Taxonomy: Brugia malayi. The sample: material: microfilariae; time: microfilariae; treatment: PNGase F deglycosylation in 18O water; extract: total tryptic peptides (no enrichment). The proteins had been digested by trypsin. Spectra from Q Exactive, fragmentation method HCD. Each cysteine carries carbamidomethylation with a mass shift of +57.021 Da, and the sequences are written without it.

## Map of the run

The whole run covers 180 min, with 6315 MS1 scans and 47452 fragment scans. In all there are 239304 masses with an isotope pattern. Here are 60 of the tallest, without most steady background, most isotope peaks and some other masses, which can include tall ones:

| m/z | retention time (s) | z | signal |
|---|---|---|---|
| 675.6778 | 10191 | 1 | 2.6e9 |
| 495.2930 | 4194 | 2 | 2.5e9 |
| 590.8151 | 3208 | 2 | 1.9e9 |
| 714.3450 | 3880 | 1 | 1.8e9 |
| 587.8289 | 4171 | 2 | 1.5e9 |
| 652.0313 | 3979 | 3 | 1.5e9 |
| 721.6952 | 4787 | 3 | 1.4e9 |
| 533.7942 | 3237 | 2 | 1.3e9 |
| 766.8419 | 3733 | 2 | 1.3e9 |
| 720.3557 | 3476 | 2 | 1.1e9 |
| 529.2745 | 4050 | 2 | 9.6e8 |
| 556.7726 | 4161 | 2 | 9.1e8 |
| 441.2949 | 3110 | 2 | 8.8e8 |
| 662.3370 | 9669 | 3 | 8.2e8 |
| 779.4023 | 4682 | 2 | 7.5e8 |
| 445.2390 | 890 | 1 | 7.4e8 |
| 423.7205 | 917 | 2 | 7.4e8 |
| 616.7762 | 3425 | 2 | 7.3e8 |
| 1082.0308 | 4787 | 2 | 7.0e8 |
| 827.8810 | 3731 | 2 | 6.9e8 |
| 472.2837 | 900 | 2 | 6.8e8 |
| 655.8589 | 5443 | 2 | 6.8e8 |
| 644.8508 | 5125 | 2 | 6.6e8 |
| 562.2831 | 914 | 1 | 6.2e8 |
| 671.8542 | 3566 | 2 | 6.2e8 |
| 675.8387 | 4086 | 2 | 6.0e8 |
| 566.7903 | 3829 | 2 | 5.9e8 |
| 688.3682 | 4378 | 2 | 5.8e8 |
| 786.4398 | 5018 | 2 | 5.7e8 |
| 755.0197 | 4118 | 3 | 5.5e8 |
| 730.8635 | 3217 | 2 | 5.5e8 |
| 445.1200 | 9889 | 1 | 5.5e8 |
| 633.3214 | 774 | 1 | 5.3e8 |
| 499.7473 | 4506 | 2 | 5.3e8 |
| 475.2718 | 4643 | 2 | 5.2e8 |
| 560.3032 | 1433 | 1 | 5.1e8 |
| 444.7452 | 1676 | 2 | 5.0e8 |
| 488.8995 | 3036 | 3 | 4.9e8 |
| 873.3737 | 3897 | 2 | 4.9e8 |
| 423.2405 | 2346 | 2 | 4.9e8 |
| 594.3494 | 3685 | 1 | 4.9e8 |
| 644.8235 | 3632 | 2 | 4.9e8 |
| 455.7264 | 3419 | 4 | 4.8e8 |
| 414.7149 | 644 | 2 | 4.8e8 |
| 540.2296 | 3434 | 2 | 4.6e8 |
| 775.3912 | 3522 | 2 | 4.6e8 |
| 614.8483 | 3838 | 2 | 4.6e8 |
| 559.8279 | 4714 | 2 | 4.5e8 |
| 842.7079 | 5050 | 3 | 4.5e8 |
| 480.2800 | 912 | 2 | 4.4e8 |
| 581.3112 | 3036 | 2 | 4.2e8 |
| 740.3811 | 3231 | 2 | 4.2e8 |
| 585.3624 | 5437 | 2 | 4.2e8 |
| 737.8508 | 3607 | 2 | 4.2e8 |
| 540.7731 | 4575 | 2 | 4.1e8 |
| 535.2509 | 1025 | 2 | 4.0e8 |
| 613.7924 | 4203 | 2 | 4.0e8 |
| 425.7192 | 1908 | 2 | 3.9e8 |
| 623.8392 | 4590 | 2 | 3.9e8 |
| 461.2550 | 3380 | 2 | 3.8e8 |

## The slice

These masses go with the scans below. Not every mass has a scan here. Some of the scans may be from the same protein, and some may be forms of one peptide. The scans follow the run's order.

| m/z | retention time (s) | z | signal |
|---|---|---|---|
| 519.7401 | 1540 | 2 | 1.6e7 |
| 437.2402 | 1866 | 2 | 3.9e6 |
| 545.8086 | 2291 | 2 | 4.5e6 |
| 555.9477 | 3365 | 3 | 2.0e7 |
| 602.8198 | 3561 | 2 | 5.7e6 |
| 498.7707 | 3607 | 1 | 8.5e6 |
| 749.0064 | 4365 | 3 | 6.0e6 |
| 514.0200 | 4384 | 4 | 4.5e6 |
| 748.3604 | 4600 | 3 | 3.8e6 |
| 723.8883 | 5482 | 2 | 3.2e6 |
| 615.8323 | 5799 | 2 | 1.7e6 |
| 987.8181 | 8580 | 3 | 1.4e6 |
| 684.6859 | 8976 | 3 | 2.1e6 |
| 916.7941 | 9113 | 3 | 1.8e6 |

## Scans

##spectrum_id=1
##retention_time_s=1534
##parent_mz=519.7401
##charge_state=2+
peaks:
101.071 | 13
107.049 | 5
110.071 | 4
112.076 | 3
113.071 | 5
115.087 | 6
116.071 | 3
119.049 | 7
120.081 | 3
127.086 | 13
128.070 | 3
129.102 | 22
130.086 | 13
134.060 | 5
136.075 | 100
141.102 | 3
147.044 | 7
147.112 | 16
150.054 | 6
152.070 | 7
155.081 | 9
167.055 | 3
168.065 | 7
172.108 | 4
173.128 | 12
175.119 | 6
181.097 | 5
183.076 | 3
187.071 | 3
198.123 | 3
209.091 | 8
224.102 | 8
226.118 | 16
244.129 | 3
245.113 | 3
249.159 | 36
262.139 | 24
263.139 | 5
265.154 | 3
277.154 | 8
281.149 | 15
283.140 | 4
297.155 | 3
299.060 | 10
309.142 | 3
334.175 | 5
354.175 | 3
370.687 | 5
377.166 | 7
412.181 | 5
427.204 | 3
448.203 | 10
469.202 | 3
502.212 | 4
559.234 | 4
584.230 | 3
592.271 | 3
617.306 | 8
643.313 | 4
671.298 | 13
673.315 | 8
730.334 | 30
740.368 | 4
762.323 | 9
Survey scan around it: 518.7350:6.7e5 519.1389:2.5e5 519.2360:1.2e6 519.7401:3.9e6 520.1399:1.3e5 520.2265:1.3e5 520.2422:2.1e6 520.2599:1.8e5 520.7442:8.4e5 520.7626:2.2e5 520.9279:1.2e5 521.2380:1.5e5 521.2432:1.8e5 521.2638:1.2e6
Sequence: unidentified

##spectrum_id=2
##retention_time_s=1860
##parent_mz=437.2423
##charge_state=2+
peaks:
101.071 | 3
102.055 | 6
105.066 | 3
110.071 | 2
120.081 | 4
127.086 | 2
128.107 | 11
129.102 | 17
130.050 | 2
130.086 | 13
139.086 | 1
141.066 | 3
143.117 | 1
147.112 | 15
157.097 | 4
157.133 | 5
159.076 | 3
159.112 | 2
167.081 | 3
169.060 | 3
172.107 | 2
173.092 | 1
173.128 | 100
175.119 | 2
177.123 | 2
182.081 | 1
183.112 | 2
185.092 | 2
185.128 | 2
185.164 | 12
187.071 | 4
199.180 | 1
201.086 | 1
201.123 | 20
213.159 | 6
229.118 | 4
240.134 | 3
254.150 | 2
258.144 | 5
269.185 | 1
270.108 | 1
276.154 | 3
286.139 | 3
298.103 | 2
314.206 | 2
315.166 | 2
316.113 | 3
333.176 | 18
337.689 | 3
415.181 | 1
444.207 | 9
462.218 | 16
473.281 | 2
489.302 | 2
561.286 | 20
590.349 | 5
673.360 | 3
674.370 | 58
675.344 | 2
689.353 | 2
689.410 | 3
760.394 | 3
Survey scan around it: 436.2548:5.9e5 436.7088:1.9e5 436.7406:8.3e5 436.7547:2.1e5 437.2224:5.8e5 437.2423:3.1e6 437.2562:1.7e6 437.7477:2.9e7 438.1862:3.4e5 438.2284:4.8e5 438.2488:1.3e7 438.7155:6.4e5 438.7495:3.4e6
Sequence: ISAEALNR (95%)
Source protein: Bm9871 (Bm9871, A0A1I9G292)
Peak identities: 173.128 [a2]; 201.123 [b2]; 102.055 [imm E]; 673.360 [y6]; 760.394 [y7]; 175.119 [y1]; 254.150 [b3-H2O]; 473.281 [y4]; 183.112 [b2-H2O]
Looks chimeric with: SIIVEGEK, 2+, precursor 437.75. Ions: 147.112 [y1]; 276.154 [y2]; 314.206 [b3]; 333.176 [y3]; 462.218 [y4]; 561.286 [y5]; 674.370 [y6]

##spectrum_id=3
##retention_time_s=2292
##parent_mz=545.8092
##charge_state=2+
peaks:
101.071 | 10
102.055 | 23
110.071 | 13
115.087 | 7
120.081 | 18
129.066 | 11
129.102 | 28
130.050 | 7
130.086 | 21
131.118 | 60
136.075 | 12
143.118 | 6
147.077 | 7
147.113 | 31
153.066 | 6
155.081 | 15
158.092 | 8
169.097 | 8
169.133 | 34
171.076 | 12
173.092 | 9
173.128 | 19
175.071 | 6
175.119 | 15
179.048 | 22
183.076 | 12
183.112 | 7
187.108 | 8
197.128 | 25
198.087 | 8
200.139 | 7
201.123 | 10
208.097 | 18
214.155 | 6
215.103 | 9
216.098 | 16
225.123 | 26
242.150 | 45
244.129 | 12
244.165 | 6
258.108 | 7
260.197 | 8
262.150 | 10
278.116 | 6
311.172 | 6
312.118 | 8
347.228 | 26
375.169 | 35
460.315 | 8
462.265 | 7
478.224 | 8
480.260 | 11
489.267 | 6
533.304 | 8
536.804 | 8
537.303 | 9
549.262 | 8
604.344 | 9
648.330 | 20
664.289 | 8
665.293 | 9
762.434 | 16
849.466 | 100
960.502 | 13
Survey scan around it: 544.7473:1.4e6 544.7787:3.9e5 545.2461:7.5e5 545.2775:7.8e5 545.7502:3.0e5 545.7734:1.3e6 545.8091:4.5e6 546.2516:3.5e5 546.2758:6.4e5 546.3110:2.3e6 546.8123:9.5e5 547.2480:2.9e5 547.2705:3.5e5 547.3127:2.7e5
Sequence: LQSSTNISLK (99%)
Source protein: Bm6960 (Bm6960, A0A0J9Y8Y0)
Peak identities: 849.466 [y8]; 242.150 [b2]; 147.113 [y1]; 129.102 [y1-H2O]; 347.228 [y3]; 225.123 [b2-NH3]; 130.086 [y1-NH3]; 762.434 [y7]; 960.502 [y9-NH3]; 480.260 [y9-H2O^2+]; 101.071 [imm Q]; 537.303 [precursor-H2O^2+ M+1]; 260.197 [y2]; 536.804 [precursor-H2O^2+]; 460.315 [y4]; 311.172 [b3-H2O]; 214.155 [a2]; 489.267 [y9^2+]

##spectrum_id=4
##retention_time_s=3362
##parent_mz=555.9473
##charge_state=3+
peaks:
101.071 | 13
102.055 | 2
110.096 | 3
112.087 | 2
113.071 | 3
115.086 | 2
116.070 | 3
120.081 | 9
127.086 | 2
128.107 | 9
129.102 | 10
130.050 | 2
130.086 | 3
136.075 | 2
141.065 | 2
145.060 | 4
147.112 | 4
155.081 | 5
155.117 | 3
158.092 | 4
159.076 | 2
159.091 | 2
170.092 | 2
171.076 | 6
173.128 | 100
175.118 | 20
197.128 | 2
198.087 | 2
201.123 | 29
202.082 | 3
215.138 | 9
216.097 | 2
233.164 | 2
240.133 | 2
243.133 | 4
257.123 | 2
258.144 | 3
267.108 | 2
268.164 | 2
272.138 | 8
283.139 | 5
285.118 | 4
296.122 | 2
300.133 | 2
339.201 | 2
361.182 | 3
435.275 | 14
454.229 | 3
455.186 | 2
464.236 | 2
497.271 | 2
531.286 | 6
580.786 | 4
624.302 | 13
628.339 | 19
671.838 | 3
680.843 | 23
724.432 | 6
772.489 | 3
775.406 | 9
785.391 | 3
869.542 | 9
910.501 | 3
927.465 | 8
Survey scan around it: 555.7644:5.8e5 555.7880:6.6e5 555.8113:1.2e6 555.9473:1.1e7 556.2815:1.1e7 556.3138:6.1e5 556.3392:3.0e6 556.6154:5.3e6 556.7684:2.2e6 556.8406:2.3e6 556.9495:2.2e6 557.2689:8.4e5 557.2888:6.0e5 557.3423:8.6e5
Sequence: TAREAVETRAQM[+15.9949]ER as its M+2 isotope (40%)
Source protein: BMA-SKP-1 (bma-skp-1, A0A0J9XL04), if the peptide is right
Peak identities: 680.843 [b12^2+]; 175.118 [y1]; 628.339 [b6]; 101.071 [imm Q]; 155.081 [b2-H2O]; 158.092 [y1-NH3]; 671.838 [b12-H2O^2+]; 454.229 [y7^2+]; 112.087 [imm R-NH3]; 102.055 [imm E]

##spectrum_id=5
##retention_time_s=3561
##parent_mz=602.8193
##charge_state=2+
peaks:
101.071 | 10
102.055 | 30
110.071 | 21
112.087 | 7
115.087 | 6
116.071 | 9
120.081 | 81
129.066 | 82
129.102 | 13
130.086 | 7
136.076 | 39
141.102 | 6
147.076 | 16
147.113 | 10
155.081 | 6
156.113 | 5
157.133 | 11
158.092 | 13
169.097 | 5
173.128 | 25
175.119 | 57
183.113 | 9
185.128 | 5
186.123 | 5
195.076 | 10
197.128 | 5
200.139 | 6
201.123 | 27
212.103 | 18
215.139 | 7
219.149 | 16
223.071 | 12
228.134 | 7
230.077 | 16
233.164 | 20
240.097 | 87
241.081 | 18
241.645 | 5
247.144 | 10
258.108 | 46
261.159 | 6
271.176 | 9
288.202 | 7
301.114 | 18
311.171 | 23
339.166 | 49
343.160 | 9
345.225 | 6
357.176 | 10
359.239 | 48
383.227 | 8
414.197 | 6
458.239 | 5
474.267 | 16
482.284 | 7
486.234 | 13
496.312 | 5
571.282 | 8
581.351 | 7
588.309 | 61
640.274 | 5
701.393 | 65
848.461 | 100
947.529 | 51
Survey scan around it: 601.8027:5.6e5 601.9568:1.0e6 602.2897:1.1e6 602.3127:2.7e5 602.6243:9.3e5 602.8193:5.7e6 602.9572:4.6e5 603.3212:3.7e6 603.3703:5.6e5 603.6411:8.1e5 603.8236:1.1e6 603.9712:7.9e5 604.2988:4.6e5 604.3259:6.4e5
Sequence: EQVFINDAIR (99%)
Source protein: Bm5709 (bma-cwc-15, A0A0H5S3P3)
Peak identities: 848.461 [y7]; 240.097 [b2-H2O]; 120.081 [imm F]; 701.393 [y6]; 588.309 [y5]; 175.119 [y1]; 947.529 [y8]; 339.166 [b3-H2O]; 359.239 [y3]; 258.108 [b2]; 102.055 [a1]; 233.164 [int. FI-CO]; 241.081 [b2-NH3]; 301.114 [int. NDA]; 219.149 [int. VF-CO]; 474.267 [y4]; 230.077 [int. ND]; 158.092 [y1-NH3]; 486.234 [b4-H2O]; 157.133 [int. AI-CO]; 247.144 [int. VF]; 101.071 [imm Q]; 357.176 [b3]; 343.160 [int. IND]; 271.176 [y2-NH3]; 571.282 [y5-NH3]; 228.134 [int. QV]; 288.202 [y2]; 112.087 [imm R-NH3]; 414.197 [int. INDA]; 261.159 [int. FI]; 200.139 [int. QV-CO]; 185.128 [int. AI]

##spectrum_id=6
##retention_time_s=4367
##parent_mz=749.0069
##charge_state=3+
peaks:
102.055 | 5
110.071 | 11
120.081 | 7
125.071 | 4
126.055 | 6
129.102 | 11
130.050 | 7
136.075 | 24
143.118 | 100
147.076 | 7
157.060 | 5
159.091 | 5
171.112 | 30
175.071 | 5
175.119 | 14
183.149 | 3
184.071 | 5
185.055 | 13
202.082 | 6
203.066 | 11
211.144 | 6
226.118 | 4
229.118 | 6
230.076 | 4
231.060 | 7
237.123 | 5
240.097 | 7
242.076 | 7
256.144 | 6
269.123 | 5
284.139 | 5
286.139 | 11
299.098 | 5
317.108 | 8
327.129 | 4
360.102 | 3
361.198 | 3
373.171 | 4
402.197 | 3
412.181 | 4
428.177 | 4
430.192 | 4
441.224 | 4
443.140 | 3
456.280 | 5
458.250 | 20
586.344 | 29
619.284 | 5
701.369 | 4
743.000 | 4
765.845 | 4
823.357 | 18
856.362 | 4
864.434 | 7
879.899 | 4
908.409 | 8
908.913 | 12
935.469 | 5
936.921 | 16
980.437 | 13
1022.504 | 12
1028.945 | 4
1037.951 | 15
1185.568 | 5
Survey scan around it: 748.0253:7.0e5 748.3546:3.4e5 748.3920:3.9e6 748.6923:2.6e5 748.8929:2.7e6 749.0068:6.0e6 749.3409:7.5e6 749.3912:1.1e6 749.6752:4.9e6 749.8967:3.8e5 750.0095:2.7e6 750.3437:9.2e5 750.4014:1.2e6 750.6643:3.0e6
Sequence: GLDSGGIDDETYSAYDKPWR (99%)
Source protein: BMA-SKP-1 (bma-skp-1, A0A0J9XL04)
Peak identities: 143.118 [a2]; 171.112 [b2]; 586.344 [y4]; 136.075 [imm Y]; 458.250 [y3]; 823.357 [y13^2+]; 936.921 [y16^2+]; 1037.951 [y18^2+]; 175.119 [y1]; 980.437 [y17^2+]; 185.055 [int. DS-H2O]; 1022.504 [y8]; 908.913 [y15^2+ M+1]; 286.139 [b3]; 203.066 [int. DS]; 317.108 [int. DSGG]; 908.409 [y15^2+]; 864.434 [y6]; 231.060 [int. DD]; 202.082 [int. SGG]; 229.118 [int. LD]; 256.144 [int. PW-CO]; 284.139 [int. PW]; 1185.568 [y9]; 184.071 [int. SGG-H2O]; 175.071 [int. DS-CO]; 102.055 [imm E]; 935.469 [y7]; 159.091 [imm W]; 701.369 [y5]; 879.899 [y14^2+]; 430.192 [b5]; 441.224 [y3-NH3]; 743.000 [precursor-H2O^3+]; 373.171 [b4]; 765.845 [y12^2+]; 412.181 [b5-H2O]; 1028.945 [y18-H2O^2+]; 402.197 [a5]; 360.102 [int. DDE]; 361.198 [y2]

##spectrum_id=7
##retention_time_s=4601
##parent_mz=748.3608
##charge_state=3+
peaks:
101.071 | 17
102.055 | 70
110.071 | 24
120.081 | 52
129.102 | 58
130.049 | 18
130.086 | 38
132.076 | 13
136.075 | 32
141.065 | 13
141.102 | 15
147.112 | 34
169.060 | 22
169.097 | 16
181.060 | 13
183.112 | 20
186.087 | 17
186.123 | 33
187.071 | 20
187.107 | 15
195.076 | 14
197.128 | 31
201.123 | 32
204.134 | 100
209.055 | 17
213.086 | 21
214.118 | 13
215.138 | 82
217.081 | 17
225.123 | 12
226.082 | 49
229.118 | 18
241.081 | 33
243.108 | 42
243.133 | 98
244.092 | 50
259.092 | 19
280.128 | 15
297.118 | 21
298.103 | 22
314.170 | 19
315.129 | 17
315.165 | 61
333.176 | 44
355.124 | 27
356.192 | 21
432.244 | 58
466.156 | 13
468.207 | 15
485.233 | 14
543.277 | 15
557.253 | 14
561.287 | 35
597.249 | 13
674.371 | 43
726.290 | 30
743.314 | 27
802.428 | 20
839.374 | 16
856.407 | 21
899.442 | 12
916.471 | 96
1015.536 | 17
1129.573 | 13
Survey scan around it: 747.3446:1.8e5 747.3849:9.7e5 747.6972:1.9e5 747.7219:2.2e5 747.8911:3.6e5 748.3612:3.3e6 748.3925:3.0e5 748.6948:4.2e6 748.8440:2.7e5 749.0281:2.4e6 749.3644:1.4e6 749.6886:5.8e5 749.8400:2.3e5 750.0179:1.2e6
Sequence: IEANEGEIEENVNQLEVEGK (99%)
Source protein: Bm7109 (Bm1_50050, A0A0K0JQZ0)
Peak identities: 204.134 [y2]; 243.133 [b2]; 916.471 [y8]; 215.138 [a2]; 102.055 [imm E]; 315.165 [y3-H2O]; 129.102 [y1-H2O]; 432.244 [y4]; 244.092 [int. NE]; 226.082 [int. NE-H2O]; 333.176 [y3]; 674.371 [y6]; 243.108 [int. NQ]; 130.086 [y1-NH3]; 561.287 [y5]; 147.112 [y1]; 186.123 [y2-H2O]; 241.081 [int. EE-H2O]; 201.123 [int. EV-CO]; 726.290 [b7-NH3]; 743.314 [b7]; 169.060 [int. EG-H2O]; 356.192 [int. NQL]; 856.407 [b8]; 297.118 [int. EAN-H2O]; 802.428 [y7]; 187.071 [int. EG]; 314.170 [b3]; 259.092 [int. EE]; 229.118 [int. EV]; 1015.536 [y9]; 315.129 [int. EAN]; 186.087 [int. AN]; 101.071 [imm Q]; 839.374 [b8-NH3]; 187.107 [y2-NH3]; 543.277 [y5-H2O]; 485.233 [int. NQLE]; 557.253 [b5]; 597.249 [b6-NH3]; 1129.573 [y10]; 214.118 [int. NV]; 225.123 [b2-H2O]; 899.442 [y8-NH3]

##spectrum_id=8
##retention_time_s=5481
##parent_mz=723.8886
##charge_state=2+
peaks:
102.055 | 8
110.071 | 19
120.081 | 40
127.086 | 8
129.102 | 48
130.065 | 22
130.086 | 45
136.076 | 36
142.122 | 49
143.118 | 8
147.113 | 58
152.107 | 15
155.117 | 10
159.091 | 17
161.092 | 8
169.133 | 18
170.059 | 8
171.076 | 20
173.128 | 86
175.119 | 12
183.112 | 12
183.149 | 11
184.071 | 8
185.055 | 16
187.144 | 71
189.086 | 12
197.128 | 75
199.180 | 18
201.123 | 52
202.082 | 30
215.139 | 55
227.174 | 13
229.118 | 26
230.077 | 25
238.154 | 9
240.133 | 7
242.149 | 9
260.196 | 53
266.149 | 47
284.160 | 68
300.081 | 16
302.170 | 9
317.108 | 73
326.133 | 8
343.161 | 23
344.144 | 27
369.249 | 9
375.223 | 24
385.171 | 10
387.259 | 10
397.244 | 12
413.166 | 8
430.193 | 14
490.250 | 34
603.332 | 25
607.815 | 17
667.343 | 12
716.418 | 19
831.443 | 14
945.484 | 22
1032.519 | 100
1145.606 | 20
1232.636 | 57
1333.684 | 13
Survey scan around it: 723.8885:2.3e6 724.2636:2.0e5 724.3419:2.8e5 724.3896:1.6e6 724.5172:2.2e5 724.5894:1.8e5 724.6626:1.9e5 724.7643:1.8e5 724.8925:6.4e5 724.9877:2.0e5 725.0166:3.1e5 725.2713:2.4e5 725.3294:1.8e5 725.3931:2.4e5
Sequence: ITSISNDLLDDLK (99%)
Source protein: Uncharacterized protein (Bm1298, A0A4E9FB27)
Peak identities: 1032.519 [y9]; 173.128 [int. SI-CO]; 197.128 [b2-H2O]; 317.108 [int. SND]; 187.144 [a2]; 284.160 [b3-H2O]; 147.113 [y1]; 1232.636 [y11]; 215.139 [b2]; 260.196 [y2]; 201.123 [int. SI]; 129.102 [y1-H2O]; 130.086 [y1-NH3]; 490.250 [y4]; 202.082 [int. SN]; 344.144 [int. LDD]; 229.118 [int. DL]; 230.077 [int. ND]; 603.332 [y5]; 375.223 [y3]; 343.161 [int. NDL]; 945.484 [y8]; 1145.606 [y10]; 171.076 [int. TS-H2O]; 716.418 [y6]; 199.180 [int. LL-CO]; 607.815 [y11-H2O^2+]; 831.443 [y7]; 430.193 [int. ISND]; 1333.684 [y12]; 227.174 [int. LL]; 183.112 [int. SI-H2O]; 189.086 [int. TS]; 667.343 [y12^2+]; 397.244 [b4-H2O]; 302.170 [b3]; 161.092 [int. TS-CO]; 184.071 [int. SN-H2O]

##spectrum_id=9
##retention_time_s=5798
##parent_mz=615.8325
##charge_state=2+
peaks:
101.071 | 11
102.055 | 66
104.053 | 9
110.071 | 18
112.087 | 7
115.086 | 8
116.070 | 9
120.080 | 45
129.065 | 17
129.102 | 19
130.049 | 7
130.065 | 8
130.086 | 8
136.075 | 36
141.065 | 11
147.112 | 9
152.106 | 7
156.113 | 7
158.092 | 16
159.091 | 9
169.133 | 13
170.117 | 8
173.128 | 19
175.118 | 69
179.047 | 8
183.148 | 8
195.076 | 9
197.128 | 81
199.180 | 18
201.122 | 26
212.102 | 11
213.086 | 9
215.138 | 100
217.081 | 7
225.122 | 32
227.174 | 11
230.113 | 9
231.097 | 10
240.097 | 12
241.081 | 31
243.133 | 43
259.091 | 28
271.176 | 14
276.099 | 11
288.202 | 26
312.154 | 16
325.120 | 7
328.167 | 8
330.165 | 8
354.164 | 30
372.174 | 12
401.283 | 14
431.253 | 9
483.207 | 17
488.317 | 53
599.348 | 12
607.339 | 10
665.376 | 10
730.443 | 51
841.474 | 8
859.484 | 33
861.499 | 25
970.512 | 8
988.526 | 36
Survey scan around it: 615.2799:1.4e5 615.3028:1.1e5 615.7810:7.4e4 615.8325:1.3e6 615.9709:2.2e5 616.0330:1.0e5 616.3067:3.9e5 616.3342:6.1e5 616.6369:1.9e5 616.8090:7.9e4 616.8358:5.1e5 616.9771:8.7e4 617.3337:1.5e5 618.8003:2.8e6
Sequence: ELEELESLLR (99%)
Source protein: Bm9871 (Bm9871, A0A1I9G292)
Peak identities: 215.138 [a2]; 175.118 [y1]; 102.055 [a1]; 488.317 [y4]; 730.443 [y6]; 243.133 [b2]; 988.526 [y8]; 859.484 [y7]; 225.122 [b2-H2O]; 241.081 [int. EE-H2O]; 354.164 [b3-H2O]; 259.091 [int. EE]; 201.122 [int. SL]; 288.202 [y2]; 173.128 [int. SL-CO]; 199.180 [int. LL-CO]; 483.207 [b4-H2O]; 312.154 [int. LES-H2O]; 158.092 [y1-NH3]; 271.176 [y2-NH3]; 401.283 [y3]; 599.348 [y5-H2O]; 372.174 [b3]; 227.174 [int. LL]; 231.097 [int. EE-CO]; 330.165 [int. LES]; 841.474 [y7-H2O]; 970.512 [y8-H2O]; 112.087 [imm R-NH3]; 217.081 [int. ES]

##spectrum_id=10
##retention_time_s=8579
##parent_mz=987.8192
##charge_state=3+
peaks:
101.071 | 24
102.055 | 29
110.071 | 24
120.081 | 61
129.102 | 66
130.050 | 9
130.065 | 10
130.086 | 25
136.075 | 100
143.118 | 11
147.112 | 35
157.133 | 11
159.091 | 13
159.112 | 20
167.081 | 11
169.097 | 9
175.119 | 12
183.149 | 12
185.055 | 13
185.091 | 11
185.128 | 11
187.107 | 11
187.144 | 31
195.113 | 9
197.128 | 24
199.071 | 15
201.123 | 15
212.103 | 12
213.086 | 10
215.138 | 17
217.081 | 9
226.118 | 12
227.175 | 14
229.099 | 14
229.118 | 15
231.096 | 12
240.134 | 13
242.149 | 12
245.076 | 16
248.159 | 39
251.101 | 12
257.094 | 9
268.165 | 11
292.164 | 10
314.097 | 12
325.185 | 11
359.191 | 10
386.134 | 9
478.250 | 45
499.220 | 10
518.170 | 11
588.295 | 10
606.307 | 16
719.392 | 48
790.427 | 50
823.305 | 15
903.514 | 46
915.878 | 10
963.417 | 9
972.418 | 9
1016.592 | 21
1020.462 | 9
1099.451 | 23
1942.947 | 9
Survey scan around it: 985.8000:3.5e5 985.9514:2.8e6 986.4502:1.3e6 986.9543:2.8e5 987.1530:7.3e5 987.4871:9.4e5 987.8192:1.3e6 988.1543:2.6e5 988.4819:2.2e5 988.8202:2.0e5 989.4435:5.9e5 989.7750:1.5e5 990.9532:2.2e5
Sequence: YKDEDGDYITLADDTDLLLALQTETK as its M+2 isotope (90%)
Source protein: Bm6960 (Bm6960, A0A0J9Y8Y0)
Peak identities: 136.075 [imm Y]; 129.102 [y1-H2O]; 790.427 [y7]; 719.392 [y6]; 903.514 [y8]; 478.250 [y4]; 248.159 [y2]; 147.112 [y1]; 187.144 [int. IT-CO]; 102.055 [imm E]; 130.086 [y1-NH3]; 101.071 [imm Q]; 197.128 [int. IT-H2O]; 1099.451 [b9]; 1016.592 [y9]; 215.138 [int. IT]; 606.307 [y5]; 245.076 [int. DE]; 229.118 [int. DL]; 823.305 [b7]; 199.071 [int. DT-H2O]; 201.123 [int. DL-CO]; 227.175 [int. LL]; 242.149 [int. LQ]; 231.096 [int. TE]; 157.133 [int. LA-CO]; 185.128 [int. LA]; 588.295 [y5-H2O]; 915.878 [b16^2+]; 292.164 [b2]; 213.086 [int. TE-H2O]; 359.191 [y3-H2O]; 963.417 [b17-H2O^2+]; 972.418 [b17^2+]; 217.081 [int. DT]

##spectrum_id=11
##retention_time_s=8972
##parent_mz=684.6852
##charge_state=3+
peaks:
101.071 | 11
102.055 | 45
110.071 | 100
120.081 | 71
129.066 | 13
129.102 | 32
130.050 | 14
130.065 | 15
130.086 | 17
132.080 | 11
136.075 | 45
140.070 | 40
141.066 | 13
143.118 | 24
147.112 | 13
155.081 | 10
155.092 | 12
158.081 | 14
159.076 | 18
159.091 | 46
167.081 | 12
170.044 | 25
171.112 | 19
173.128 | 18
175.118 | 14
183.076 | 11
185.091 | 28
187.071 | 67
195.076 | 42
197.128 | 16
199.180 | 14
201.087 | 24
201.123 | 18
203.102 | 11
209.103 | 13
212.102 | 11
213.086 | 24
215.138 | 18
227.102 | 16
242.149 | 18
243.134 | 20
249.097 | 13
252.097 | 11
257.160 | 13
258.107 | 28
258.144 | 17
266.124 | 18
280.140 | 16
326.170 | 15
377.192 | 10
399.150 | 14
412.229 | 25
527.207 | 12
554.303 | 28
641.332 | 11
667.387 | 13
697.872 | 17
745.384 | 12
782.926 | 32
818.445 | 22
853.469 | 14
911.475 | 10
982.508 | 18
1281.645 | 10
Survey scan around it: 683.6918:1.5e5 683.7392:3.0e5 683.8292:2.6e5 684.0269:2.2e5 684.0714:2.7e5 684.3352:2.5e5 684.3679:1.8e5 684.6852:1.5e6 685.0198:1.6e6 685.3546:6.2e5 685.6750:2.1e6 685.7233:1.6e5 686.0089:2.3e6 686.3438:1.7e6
Sequence: ETGEAGLIEAVEWIAAHQK (99%)
Source protein: BMA-UBXN-4, isoform a (bma-ubxn-1, A0A0K0JAQ5)
Peak identities: 110.071 [imm H]; 159.091 [imm W]; 102.055 [a1]; 782.926 [y14^2+]; 129.102 [y1-H2O]; 258.107 [int. GEA]; 554.303 [y5]; 412.229 [y3]; 213.086 [b2-H2O]; 818.445 [y15^2+]; 982.508 [y8]; 242.149 [int. AGL]; 130.086 [y1-NH3]; 697.872 [y12^2+]; 258.144 [y2-NH3]; 280.140 [int. AAH]; 853.469 [y7]; 399.150 [b4-H2O]; 257.160 [y2-H2O]; 147.112 [y1]; 667.387 [y6]; 527.207 [b6-H2O]; 101.071 [imm Q]; 203.102 [a2]; 641.332 [y11^2+]; 1281.645 [y11]; 911.475 [y17^2+]

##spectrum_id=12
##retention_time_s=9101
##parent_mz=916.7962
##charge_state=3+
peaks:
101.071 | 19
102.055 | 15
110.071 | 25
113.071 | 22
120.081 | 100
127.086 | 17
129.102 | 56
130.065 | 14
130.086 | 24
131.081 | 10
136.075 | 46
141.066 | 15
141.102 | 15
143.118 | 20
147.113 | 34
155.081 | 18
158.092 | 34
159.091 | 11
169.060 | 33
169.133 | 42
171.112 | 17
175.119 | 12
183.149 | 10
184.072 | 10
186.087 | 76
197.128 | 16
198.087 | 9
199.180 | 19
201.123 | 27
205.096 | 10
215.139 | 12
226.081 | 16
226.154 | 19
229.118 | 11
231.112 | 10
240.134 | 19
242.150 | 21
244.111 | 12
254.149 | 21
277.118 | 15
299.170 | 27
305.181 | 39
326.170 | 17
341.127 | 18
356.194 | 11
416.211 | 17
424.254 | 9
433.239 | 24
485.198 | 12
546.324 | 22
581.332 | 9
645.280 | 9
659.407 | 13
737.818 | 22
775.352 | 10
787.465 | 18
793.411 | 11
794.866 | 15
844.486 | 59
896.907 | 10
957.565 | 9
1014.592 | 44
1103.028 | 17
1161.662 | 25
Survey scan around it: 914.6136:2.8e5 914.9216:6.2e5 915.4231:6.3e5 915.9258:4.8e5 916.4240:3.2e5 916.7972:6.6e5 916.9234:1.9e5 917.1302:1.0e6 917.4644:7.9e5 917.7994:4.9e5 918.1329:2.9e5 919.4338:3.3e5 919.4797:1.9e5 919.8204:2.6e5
Sequence: NAGPVEFEKEEEDIFGLGQLLQSAK (99%)
Source protein: BMA-SKP-1 (bma-skp-1, A0A0J9XL04)
Peak identities: 120.081 [imm F]; 186.087 [b2]; 844.486 [y8]; 129.102 [y1-H2O]; 1014.592 [y10]; 169.133 [int. PV-CO]; 305.181 [y3]; 158.092 [a2]; 147.113 [y1]; 169.060 [b2-NH3]; 299.170 [int. LGQ]; 201.123 [y2-NH3]; 1161.662 [y11]; 130.086 [y1-NH3]; 433.239 [y4]; 737.818 [b13^2+]; 546.324 [y5]; 242.150 [int. QL]; 254.149 [int. GPV]; 143.118 [int. GL-CO]; 101.071 [imm Q]; 155.081 [int. GP]; 787.465 [y7]; 416.211 [y4-NH3]; 326.170 [int. PVE]; 171.112 [int. GL]; 127.086 [int. GP-CO]; 197.128 [int. PV]; 226.081 [b3-NH3]; 102.055 [imm E]; 277.118 [int. EF]; 659.407 [y6]; 229.118 [int. VE]; 356.194 [int. GLGQ]; 205.096 [int. FG]; 581.332 [y11^2+]; 957.565 [y9]

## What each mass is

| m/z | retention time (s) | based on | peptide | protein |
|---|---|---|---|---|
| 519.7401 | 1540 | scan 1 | unknown | - |
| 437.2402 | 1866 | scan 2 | ISAEALNR | Bm9871 (A0A1I9G292) |
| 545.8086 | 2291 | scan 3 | LQSSTNISLK | Bm6960 (A0A0J9Y8Y0) |
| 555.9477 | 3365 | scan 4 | TAREAVETRAQM[+15.9949]ER as its M+2 isotope (only a guess) | bma-skp-1, if the peptide is right |
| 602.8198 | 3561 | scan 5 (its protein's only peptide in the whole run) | EQVFINDAIR | bma-cwc-15 (rests on one peptide) |
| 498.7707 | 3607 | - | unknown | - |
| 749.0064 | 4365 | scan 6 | GLDSGGIDDETYSAYDKPWR | bma-skp-1 |
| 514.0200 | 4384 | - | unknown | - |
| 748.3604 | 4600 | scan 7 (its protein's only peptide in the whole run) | IEANEGEIEENVNQLEVEGK | Bm7109 (A0A0K0JQZ0) (rests on one peptide) |
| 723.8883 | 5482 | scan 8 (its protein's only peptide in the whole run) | ITSISNDLLDDLK | Uncharacterized protein (A0A4E9FB27) (rests on one peptide) |
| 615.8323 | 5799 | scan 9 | ELEELESLLR | Bm9871 (A0A1I9G292) |
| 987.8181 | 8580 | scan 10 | YKDEDGDYITLADDTDLLLALQTETK as its M+2 isotope | Bm6960 (A0A0J9Y8Y0) |
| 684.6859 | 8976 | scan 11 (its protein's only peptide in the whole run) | ETGEAGLIEAVEWIAAHQK | bma-ubxn-1 (rests on one peptide) |
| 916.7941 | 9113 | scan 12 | NAGPVEFEKEEEDIFGLGQLLQSAK | bma-skp-1 |

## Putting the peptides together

- Scans 2 and 9: 2 peptides of Bm9871 (Bm9871, A0A1I9G292). These scans cover residues 239-248 and 401-408 of its 997 residues.
- Scans 3 and 10: 2 peptides of Bm6960 (Bm6960, A0A0J9Y8Y0). These scans cover residues 46-81 of its 519 residues.
- Scans 6 and 12: 2 peptides of BMA-SKP-1 (bma-skp-1, A0A0J9XL04). These scans cover residues 430-449 and 499-523 of its 549 residues. Scan 4 may belong here too.